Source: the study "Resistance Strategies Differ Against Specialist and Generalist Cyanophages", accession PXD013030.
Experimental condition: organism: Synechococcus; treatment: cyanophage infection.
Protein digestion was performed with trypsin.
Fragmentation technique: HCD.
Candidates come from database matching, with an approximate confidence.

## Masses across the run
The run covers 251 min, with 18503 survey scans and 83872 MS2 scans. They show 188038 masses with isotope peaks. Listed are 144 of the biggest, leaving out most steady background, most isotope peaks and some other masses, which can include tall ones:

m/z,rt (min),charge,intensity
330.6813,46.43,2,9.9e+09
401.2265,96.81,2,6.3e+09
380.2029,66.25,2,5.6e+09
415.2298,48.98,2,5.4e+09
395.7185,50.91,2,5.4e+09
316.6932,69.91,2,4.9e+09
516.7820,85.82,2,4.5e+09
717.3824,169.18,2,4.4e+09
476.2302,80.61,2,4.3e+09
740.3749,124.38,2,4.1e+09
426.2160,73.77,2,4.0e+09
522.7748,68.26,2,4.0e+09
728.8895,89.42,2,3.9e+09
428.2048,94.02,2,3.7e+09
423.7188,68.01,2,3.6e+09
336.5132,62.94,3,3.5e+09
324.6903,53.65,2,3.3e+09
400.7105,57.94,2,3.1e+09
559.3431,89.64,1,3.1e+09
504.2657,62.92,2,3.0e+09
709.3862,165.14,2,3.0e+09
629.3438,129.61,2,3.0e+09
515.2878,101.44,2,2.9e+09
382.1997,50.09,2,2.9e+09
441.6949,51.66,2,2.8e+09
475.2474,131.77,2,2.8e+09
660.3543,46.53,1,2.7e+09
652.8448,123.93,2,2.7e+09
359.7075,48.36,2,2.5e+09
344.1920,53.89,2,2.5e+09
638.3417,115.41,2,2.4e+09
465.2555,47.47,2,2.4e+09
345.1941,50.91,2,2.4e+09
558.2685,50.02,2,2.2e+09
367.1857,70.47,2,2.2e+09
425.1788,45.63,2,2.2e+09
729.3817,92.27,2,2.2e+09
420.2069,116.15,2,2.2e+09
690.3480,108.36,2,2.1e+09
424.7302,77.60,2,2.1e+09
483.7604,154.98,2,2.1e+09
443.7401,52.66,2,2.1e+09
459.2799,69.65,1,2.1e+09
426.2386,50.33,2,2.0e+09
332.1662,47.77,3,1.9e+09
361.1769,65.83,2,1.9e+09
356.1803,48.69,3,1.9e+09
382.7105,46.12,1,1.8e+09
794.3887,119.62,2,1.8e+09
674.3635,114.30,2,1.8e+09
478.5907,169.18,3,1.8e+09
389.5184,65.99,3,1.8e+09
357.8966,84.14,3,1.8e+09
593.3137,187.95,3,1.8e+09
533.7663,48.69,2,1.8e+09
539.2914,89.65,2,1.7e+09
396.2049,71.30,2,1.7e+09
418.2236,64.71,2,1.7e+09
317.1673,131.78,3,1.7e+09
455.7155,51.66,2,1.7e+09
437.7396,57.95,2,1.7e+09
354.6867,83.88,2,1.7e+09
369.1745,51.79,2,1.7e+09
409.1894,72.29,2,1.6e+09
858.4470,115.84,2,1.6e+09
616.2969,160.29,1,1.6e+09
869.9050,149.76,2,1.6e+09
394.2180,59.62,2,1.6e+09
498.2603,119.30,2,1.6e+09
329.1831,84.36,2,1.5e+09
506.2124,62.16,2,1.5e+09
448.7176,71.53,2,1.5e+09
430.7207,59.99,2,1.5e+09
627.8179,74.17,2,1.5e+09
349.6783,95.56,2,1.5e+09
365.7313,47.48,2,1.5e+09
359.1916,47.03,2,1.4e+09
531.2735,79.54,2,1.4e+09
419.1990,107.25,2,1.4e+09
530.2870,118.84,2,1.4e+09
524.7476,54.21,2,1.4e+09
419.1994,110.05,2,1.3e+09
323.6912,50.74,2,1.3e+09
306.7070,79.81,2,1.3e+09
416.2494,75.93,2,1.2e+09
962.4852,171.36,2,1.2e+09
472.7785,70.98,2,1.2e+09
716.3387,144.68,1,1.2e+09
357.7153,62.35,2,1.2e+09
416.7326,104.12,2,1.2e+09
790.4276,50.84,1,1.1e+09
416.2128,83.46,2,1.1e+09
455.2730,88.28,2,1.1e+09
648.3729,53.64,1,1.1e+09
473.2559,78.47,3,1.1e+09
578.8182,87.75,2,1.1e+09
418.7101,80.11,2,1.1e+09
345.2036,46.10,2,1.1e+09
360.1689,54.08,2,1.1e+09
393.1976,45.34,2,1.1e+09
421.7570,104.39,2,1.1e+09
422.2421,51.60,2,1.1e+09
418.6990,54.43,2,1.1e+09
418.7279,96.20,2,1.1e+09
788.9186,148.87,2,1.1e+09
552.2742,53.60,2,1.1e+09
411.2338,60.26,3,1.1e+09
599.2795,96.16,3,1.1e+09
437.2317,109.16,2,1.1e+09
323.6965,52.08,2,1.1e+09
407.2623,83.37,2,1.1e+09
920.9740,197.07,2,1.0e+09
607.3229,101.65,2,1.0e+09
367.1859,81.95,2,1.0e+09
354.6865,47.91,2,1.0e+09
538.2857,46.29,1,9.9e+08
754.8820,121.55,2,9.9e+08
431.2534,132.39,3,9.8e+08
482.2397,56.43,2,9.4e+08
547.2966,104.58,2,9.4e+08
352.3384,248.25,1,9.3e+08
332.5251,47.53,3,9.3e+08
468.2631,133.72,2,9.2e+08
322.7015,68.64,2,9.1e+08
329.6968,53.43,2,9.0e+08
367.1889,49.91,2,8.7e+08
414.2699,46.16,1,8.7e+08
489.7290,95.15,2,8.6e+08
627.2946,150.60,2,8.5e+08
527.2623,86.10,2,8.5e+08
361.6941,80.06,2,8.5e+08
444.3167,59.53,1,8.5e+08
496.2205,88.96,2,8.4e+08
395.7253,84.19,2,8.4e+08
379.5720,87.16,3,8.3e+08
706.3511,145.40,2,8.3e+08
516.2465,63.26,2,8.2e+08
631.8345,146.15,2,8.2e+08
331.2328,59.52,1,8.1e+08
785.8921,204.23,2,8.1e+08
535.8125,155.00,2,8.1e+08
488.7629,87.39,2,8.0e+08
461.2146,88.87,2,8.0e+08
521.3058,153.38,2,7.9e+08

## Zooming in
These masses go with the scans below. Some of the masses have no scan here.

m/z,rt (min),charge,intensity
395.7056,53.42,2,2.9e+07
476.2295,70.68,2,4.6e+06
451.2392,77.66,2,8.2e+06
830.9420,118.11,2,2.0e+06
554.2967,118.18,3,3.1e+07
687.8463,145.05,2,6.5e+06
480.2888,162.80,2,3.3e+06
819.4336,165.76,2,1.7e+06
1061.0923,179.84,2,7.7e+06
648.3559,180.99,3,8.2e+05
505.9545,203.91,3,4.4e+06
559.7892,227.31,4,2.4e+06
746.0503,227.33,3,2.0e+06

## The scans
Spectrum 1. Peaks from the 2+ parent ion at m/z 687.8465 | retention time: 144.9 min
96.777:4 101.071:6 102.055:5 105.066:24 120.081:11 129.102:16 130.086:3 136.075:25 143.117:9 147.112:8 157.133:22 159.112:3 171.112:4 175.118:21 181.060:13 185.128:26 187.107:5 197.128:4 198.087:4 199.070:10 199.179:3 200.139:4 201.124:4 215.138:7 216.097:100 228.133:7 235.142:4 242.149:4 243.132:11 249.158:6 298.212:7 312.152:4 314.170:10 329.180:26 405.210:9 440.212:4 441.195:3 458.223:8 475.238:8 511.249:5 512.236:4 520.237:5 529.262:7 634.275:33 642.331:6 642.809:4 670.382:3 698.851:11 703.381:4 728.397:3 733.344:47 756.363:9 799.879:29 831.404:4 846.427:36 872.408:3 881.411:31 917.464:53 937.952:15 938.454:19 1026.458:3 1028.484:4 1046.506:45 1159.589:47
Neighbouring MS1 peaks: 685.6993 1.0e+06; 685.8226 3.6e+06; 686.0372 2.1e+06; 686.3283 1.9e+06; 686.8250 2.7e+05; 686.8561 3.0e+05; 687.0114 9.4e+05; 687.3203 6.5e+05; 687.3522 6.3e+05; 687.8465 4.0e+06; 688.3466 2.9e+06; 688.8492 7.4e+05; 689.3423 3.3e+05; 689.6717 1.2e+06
Putative peptide: SQLEALVNDTER
Confidence: 99%
Could also be: none in contention
Interpreted peaks: {"Q immonium": 101.07, "E immonium": 102.06, "internal AL-CO": 157.13, "y1": 175.12, "internal AL": 185.13, "b2-H2O": 198.09, "b2-NH3": 199.07, "internal LE-CO": 215.14, "b2": 216.10, "internal QL": 242.15, "internal LE": 243.13, "b3-NH3": 312.15, "internal LEA": 314.17, "b3": 329.18, "y3": 405.21, "b4-H2O": 440.21, "b4-NH3": 441.20, "b4": 458.22, "b5-H2O": 511.25, "b5-NH3": 512.24, "y4": 520.24, "b5": 529.26, "y5": 634.28, "y6": 733.34, "y7": 846.43, "y8": 917.46, "y9": 1046.51, "y10": 1159.59}

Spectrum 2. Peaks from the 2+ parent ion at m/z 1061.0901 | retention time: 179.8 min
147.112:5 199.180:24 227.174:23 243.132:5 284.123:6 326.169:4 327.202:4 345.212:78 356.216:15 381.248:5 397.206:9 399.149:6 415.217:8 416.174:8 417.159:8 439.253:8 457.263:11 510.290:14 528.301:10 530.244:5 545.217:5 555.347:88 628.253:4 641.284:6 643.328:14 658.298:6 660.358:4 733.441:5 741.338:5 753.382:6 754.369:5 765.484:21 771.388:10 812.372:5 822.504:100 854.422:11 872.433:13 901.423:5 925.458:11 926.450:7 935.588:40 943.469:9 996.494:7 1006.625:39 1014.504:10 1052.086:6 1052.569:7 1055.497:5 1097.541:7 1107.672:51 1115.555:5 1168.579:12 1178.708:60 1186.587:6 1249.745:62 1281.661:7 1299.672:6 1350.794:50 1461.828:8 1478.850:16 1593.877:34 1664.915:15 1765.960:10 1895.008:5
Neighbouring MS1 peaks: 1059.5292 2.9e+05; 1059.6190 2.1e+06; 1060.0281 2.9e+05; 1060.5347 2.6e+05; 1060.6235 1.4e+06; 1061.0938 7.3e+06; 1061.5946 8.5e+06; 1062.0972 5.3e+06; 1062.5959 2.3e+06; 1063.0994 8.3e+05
Putative peptide: IIETADQTAATAIGPIPLPTK
Confidence: 99%
Could also be: none in contention
Interpreted peaks: {"y1": 147.11, "a2": 199.18, "b2": 227.17, "internal IE": 243.13, "y3-H2O": 327.20, "y3": 345.21, "b3": 356.22, "internal IGPI": 381.25, "internal IETA": 415.22, "internal TADQ": 416.17, "internal ETAD": 417.16, "b4-H2O": 439.25, "b4": 457.26, "b5-H2O": 510.29, "b5": 528.30, "y5": 555.35, "b6": 643.33, "y7": 765.48, "b7": 771.39, "y8": 822.50, "b8-H2O": 854.42, "b8": 872.43, "b9-H2O": 925.46, "b9-NH3": 926.45, "y9": 935.59, "b9": 943.47, "b10-H2O": 996.49, "y10": 1006.63, "b10": 1014.50, "p-H2O²⁺": 1052.09, "p-NH3²⁺": 1052.57, "b11-H2O": 1097.54, "y11": 1107.67, "b11": 1115.56, "b12-H2O": 1168.58, "y12": 1178.71, "b12": 1186.59, "y13": 1249.75, "b13-H2O": 1281.66, "b13": 1299.67, "y14": 1350.79, "y15-NH3": 1461.83, "y15": 1478.85, "y16": 1593.88, "y17": 1664.92, "y18": 1765.96, "y19": 1895.01}

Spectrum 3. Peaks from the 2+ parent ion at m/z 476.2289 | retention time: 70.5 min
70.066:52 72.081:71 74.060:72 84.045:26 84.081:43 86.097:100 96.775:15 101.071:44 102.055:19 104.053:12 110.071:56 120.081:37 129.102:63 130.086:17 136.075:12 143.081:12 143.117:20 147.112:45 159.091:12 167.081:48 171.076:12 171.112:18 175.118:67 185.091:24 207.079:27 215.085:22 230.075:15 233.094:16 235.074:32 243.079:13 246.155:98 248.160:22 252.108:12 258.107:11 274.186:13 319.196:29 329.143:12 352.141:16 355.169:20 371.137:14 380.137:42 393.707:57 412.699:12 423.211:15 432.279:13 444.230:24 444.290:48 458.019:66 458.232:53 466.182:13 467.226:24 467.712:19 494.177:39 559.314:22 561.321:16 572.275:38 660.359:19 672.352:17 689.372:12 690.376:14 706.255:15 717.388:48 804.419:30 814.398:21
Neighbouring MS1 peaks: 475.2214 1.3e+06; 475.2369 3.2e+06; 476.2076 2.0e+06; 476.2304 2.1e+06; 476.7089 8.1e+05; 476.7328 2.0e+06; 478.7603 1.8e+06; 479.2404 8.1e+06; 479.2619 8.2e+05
Putative peptide: M[+15.9949]SGTDGLVR
Confidence: 99%
Could also be: none in contention
Interpreted peaks: {"V immonium": 72.08, "T immonium": 74.06, "L/I immonium": 86.10, "M immonium": 104.05, "b2-CH4SO": 171.08, "y1": 175.12, "a2": 207.08, "b2": 235.07, "y2": 274.19, "b4-CH4SO": 329.14, "y8-H2O²⁺": 393.71, "p-CH4SO²⁺": 444.23, "y4": 444.29, "p-H2O²⁺": 467.23, "p-NH3²⁺": 467.71, "y5": 559.31, "y6": 660.36, "y7": 717.39, "y8": 804.42}

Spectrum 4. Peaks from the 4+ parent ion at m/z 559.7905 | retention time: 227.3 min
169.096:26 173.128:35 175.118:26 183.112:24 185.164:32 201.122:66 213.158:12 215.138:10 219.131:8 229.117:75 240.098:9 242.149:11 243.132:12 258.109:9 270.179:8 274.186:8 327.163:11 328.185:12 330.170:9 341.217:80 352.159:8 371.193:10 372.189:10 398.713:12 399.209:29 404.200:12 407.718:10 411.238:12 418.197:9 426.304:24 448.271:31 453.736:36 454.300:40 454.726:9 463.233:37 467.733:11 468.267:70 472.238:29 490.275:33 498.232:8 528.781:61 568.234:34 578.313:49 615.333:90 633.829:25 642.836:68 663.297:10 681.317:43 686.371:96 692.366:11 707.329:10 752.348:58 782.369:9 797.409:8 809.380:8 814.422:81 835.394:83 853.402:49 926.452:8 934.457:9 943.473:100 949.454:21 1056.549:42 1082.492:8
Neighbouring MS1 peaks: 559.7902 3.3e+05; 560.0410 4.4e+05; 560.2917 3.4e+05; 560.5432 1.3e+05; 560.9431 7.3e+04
Putative peptide: VDHDTLATVEVIEQAFGHVR
Confidence: 99%
Could also be: none in contention
Interpreted peaks: {"internal TV-CO": 173.13, "y1": 175.12, "internal TV-H2O": 183.11, "internal VI-CO": 185.16, "internal TV": 201.12, "internal VI": 213.16, "internal TL": 215.14, "internal VE": 229.12, "internal EQ-H2O": 240.10, "internal IE": 243.13, "internal EQ": 258.11, "y2": 274.19, "internal VEV": 328.19, "b3": 352.16, "internal IEQ": 371.19, "y7-NH3²⁺": 399.21, "y7²⁺": 407.72, "b8-H2O²⁺": 418.20, "y8-H2O²⁺": 463.23, "b9-H2O²⁺": 467.73, "y4": 468.27, "y8²⁺": 472.24, "y9²⁺": 528.78, "b5": 568.23, "y10²⁺": 578.31, "y5": 615.33, "y11-H2O²⁺": 633.83, "y11²⁺": 642.84, "b6": 681.32, "y6": 686.37, "y12²⁺": 692.37, "b7": 752.35, "y7-NH3": 797.41, "y7": 814.42, "b8-H2O": 835.39, "b8": 853.40, "y8-NH3": 926.45, "b9-H2O": 934.46, "y8": 943.47, "y9": 1056.55}

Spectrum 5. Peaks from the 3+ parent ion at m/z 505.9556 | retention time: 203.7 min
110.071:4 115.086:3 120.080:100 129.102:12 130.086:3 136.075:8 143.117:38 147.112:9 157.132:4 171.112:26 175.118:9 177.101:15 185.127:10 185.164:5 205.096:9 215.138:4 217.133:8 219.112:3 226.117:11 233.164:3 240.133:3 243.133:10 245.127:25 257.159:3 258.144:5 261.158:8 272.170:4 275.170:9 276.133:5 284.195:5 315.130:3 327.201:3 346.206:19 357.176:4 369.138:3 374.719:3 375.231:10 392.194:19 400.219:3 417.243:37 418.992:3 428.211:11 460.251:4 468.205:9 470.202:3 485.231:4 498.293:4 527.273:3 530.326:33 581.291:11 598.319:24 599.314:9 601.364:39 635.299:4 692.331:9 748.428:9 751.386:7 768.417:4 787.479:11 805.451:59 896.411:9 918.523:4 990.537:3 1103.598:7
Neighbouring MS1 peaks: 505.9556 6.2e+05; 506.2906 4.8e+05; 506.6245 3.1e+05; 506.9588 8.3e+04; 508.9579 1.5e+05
Putative peptide: AVIENALGFALAAQK
Confidence: 99%
Could also be: none in contention
Interpreted peaks: {"F immonium": 120.08, "y1-H2O": 129.10, "y1-NH3": 130.09, "a2": 143.12, "y1": 147.11, "internal AL-CO": 157.13, "b2": 171.11, "internal GF-CO": 177.10, "internal AL": 185.13, "internal GF": 205.10, "internal IE-CO": 215.14, "internal FA": 219.11, "internal IE": 243.13, "y2-H2O": 257.16, "y2-NH3": 258.14, "y2": 275.17, "internal GFA": 276.13, "b3": 284.20, "internal ENA": 315.13, "internal ALAA": 327.20, "y3": 346.21, "internal IEN": 357.18, "y7²⁺": 374.72, "y4-NH3": 400.22, "y4": 417.24, "internal IENA": 428.21, "b5": 527.27, "y5": 530.33, "b6-NH3": 581.29, "b6": 598.32, "y6": 601.36, "y7": 748.43, "b8-NH3": 751.39, "b8": 768.42, "y8": 805.45}

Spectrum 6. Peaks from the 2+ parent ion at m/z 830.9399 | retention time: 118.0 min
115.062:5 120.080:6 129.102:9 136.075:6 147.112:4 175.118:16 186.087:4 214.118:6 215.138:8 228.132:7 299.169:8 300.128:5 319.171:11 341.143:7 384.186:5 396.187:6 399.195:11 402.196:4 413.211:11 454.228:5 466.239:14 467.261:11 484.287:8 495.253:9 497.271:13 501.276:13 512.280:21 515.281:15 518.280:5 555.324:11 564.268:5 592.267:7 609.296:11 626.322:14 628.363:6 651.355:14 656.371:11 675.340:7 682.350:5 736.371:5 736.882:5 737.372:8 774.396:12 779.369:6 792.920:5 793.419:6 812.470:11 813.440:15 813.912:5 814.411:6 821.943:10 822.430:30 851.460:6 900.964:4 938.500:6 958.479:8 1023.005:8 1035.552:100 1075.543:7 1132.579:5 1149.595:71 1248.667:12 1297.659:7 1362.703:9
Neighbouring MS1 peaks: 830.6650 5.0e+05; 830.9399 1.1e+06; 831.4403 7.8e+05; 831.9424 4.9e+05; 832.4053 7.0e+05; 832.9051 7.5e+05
Putative peptide: IGQNVNPSSIK[+57.0215]FSGR
Confidence: 90%
Could also be: none in contention
Interpreted peaks: {"F immonium": 120.08, "y1": 175.12, "internal GQ": 186.09, "internal NV": 214.12, "b3": 299.17, "internal GQN": 300.13, "y3": 319.17, "b4-NH3": 396.19, "internal GQNV": 399.20, "b4": 413.21, "y4": 466.24, "a5": 484.29, "b5-NH3": 495.25, "b5": 512.28, "y9²⁺": 518.28, "b6-NH3": 609.30, "b6": 626.32, "y5": 651.36, "y13-H2O²⁺": 736.88, "y13-NH3²⁺": 737.37, "y14²⁺": 774.40, "p-NH3²⁺": 822.43, "y8": 938.50, "y9": 1035.55, "y10-NH3": 1132.58, "y10": 1149.60, "y11": 1248.67, "y12": 1362.70}

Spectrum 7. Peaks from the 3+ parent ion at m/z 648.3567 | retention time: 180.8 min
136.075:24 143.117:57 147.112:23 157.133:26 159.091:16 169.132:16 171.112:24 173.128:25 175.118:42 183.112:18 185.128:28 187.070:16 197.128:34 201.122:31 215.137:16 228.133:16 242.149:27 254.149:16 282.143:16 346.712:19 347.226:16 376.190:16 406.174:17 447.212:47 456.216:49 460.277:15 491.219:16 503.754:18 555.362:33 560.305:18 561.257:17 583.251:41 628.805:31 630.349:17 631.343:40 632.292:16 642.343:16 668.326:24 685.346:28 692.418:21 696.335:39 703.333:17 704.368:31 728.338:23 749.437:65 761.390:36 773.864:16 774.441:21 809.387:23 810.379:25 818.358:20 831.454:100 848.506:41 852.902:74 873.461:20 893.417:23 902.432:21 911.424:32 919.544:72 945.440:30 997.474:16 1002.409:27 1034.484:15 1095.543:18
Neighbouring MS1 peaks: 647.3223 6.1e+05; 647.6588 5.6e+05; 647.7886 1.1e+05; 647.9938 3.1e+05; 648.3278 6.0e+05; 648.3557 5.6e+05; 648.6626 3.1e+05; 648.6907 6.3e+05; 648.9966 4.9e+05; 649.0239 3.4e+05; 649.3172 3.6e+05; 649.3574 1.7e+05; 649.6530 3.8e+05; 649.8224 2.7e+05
Putative peptide: M[+15.9949]GGLPE[-18.0106]INTIAVGHGPLLR
Confidence: 65%
Could also be: M[+15.9949]GGLPEINT[-18.0106]IAVGHGPLLR - 15%
Interpreted peaks (top candidate): {"y1": 175.12, "internal GGL": 228.13, "y6²⁺": 346.71, "y9²⁺": 460.28, "y5": 555.36, "b6": 583.25, "y6": 692.42, "b7": 696.34, "y7": 749.44, "b8": 810.38, "y8": 848.51, "b9-H2O": 893.42, "b9": 911.42, "y9": 919.54, "b11": 1095.54}

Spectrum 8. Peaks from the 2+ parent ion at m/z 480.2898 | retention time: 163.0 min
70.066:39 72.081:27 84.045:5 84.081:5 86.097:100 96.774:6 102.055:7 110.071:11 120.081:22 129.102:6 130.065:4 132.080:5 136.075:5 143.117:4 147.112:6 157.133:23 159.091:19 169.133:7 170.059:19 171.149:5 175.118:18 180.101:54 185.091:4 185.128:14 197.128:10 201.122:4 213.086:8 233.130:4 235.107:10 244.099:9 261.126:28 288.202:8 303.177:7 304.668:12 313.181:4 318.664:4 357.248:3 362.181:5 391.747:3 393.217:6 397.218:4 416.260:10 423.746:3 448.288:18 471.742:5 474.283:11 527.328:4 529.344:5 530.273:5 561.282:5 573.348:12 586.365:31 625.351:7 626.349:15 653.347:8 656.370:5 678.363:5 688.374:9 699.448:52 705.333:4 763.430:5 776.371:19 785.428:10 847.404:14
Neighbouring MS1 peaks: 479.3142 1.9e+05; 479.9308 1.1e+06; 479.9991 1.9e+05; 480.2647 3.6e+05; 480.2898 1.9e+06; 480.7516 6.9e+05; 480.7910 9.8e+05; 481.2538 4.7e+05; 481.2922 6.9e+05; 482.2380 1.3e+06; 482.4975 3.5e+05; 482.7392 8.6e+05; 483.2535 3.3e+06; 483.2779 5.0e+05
Putative peptide: LM[+15.9949]LGLLAGR
Confidence: 99%
Could also be: none in contention
Interpreted peaks: {"L/I immonium": 86.10, "y1": 175.12, "b2-CH4SO": 197.13, "a2": 233.13, "b2": 261.13, "y3": 303.18, "y8-CH4SO²⁺": 391.75, "y4": 416.26, "y8²⁺": 423.75, "p-CH4SO²⁺": 448.29, "y5": 529.34, "y6": 586.37, "y7": 699.45}
Probable second peptide in the scan: WNRPVPDVWLR, 3+, precursor 479.93. Ions: y2 288.20, y3 474.28, y4 573.35, b5 653.35, y5 688.37, y6 785.43

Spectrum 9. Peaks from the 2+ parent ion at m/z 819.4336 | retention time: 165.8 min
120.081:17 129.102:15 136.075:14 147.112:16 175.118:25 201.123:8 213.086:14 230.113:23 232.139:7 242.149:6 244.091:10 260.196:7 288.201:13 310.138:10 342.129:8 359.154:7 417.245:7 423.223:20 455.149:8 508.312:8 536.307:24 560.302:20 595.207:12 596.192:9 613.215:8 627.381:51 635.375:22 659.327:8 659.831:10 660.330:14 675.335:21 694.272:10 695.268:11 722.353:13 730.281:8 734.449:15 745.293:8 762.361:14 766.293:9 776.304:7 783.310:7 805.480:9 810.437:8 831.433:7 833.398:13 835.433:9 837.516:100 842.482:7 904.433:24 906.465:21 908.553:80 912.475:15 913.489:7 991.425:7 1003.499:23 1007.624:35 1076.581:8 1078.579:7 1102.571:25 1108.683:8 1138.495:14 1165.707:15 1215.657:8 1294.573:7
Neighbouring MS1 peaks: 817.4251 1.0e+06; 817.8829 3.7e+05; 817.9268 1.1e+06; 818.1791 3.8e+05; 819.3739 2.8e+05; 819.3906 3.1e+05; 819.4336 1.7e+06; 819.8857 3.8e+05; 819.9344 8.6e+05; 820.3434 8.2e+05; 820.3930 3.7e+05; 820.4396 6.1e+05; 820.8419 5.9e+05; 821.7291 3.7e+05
Putative peptide: PPDLIVVAASN[+0.9840]GENLK
Confidence: 90%
Could also be: none in contention
Interpreted peaks: {"y1-H2O": 129.10, "y1": 147.11, "internal AAS": 230.11, "internal VAA": 242.15, "y2": 260.20, "b3": 310.14, "b4": 423.22, "a5": 508.31, "b5": 536.31, "y5": 560.30, "b6": 635.38, "y6": 675.34, "b7": 734.45, "y7": 762.36, "b8": 805.48, "p-H2O²⁺": 810.44, "y8": 833.40, "y9": 904.43, "y10": 1003.50, "b11": 1078.58, "y11": 1102.57, "y12": 1215.66}

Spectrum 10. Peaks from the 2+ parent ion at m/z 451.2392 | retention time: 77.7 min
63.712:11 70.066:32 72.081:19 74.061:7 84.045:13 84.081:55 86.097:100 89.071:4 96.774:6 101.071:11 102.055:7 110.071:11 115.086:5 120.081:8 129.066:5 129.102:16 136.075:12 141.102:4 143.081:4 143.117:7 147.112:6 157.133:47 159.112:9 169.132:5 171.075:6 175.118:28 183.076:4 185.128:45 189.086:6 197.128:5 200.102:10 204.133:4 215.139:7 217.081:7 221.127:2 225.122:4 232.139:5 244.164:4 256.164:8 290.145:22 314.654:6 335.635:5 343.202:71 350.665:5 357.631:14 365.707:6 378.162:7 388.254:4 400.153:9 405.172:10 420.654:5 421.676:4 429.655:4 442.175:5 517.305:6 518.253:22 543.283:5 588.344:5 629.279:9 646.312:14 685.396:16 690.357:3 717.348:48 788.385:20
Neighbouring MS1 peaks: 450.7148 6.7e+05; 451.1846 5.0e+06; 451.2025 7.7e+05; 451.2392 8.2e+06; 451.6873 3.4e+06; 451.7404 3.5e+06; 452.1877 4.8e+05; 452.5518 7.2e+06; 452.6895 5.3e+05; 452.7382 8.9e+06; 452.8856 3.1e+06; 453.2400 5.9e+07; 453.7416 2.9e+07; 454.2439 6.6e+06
Putative peptide: LAAQLDDR
Confidence: 99%
Could also be: none in contention
Interpreted peaks: {"Q-NH3 immonium": 84.05, "L/I immonium": 86.10, "Q immonium": 101.07, "internal AA-CO": 115.09, "internal AA": 143.08, "a2": 157.13, "y1": 175.12, "b2": 185.13, "internal AQ": 200.10, "b3": 256.16, "y2": 290.15, "y5-H2O²⁺": 314.65, "y6-NH3²⁺": 350.67, "y3": 405.17, "y4": 518.25, "y5": 646.31, "y6": 717.35, "y7": 788.39}

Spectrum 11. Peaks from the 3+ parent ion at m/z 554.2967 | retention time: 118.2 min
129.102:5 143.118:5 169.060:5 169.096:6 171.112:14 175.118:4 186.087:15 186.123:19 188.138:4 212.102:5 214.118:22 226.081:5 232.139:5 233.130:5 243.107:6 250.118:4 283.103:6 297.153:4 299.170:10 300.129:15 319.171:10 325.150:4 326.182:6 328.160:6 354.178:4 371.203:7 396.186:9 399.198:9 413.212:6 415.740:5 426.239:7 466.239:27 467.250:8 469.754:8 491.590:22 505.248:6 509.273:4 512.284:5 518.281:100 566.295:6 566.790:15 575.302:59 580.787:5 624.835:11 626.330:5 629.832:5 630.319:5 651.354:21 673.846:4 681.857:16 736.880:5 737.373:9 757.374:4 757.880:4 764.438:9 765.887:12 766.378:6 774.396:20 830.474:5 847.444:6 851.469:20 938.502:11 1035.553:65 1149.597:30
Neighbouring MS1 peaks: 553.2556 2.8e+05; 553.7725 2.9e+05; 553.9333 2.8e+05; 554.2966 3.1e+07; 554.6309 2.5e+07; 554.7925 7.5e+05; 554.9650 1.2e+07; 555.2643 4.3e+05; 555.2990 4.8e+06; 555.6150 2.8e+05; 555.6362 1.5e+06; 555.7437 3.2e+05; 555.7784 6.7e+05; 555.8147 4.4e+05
Same neutral mass as scan 6, in a different charge state and at about the same time. Recurring here: that scan's y3, y4, y5, y8, y9, y9²⁺, y10 and y14²⁺.
Putative peptide: IGQNVNPSSIK[+57.0215]FSGR
Confidence: 90%
Could also be: none in contention
Interpreted peaks: {"a2": 143.12, "b2": 171.11, "y1": 175.12, "internal GQ": 186.09, "internal NV-CO": 186.12, "internal NP": 212.10, "internal NV": 214.12, "y2": 232.14, "internal QN": 243.11, "b3": 299.17, "internal GQN": 300.13, "y3": 319.17, "y5²⁺": 326.18, "internal NVN": 328.16, "b4-NH3": 396.19, "internal GQNV": 399.20, "b4": 413.21, "y7²⁺": 426.24, "y4": 466.24, "y8²⁺": 469.75, "y9-H2O²⁺": 509.27, "b5": 512.28, "y9²⁺": 518.28, "y10-H2O²⁺": 566.30, "y10-NH3²⁺": 566.79, "y10²⁺": 575.30, "y11²⁺": 624.84, "y5": 651.35, "y12²⁺": 681.86, "y13-H2O²⁺": 736.88, "y13-NH3²⁺": 737.37, "y6": 764.44, "y14-NH3²⁺": 765.89, "y14²⁺": 774.40, "y7": 851.47, "y8": 938.50, "y9": 1035.55, "y10": 1149.60}

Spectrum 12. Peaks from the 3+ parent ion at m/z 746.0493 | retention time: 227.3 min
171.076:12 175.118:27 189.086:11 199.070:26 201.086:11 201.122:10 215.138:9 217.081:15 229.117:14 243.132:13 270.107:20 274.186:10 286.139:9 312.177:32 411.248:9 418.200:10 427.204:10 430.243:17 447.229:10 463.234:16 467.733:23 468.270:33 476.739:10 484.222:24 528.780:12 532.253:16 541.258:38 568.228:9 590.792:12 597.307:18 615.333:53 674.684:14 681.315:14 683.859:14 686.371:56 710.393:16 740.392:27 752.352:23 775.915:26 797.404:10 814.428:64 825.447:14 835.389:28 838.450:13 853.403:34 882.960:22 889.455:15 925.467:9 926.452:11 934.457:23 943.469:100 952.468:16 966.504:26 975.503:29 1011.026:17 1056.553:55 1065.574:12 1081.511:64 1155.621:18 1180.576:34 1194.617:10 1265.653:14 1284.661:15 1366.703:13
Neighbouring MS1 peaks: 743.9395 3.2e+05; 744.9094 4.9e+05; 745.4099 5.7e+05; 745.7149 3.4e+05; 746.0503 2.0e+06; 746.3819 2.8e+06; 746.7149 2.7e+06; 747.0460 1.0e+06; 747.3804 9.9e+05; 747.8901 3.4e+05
The same neutral mass as scan 4, in a different charge state and at about the same time. Shared peaks include that scan's y2, y4, y5, y6, y7, y8, y9 and y9²⁺.
Putative peptide: VDHDTLATVEVIEQAFGHVR
Confidence: 99%
Could also be: none in contention
Interpreted peaks: {"y1": 175.12, "internal DT-CO": 189.09, "internal DT-H2O": 199.07, "internal TV": 201.12, "internal TL": 215.14, "internal DT": 217.08, "internal VE": 229.12, "internal IE": 243.13, "y2": 274.19, "y3": 411.25, "b8-H2O²⁺": 418.20, "b8²⁺": 427.20, "y8-H2O²⁺": 463.23, "b9-H2O²⁺": 467.73, "y4": 468.27, "b9²⁺": 476.74, "y9²⁺": 528.78, "b10-H2O²⁺": 532.25, "b10²⁺": 541.26, "b5": 568.23, "b11²⁺": 590.79, "y5": 615.33, "y18³⁺": 674.68, "b6": 681.32, "y12-NH3²⁺": 683.86, "y6": 686.37, "b7": 752.35, "y7-NH3": 797.40, "y7": 814.43, "b8-H2O": 835.39, "b8": 853.40, "y8-H2O": 925.47, "y8-NH3": 926.45, "b9-H2O": 934.46, "y8": 943.47, "b9": 952.47, "y9": 1056.55, "b10": 1081.51, "y10": 1155.62, "b11": 1180.58, "y11": 1284.66, "y12-NH3": 1366.70}

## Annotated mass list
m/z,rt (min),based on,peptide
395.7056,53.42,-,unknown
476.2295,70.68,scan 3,M[+15.9949]SGTDGLVR
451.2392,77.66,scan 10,LAAQLDDR
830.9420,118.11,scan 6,IGQNVNPSSIK[+57.0215]FSGR
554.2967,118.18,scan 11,IGQNVNPSSIK[+57.0215]FSGR
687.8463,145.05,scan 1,SQLEALVNDTER
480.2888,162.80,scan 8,LM[+15.9949]LGLLAGR
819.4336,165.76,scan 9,PPDLIVVAASN[+0.9840]GENLK
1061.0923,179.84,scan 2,IIETADQTAATAIGPIPLPTK
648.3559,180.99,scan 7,M[+15.9949]GGLPE[-18.0106]INTIAVGHGPLLR (uncertain)
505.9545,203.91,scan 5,AVIENALGFALAAQK
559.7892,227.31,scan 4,VDHDTLATVEVIEQAFGHVR
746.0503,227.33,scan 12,VDHDTLATVEVIEQAFGHVR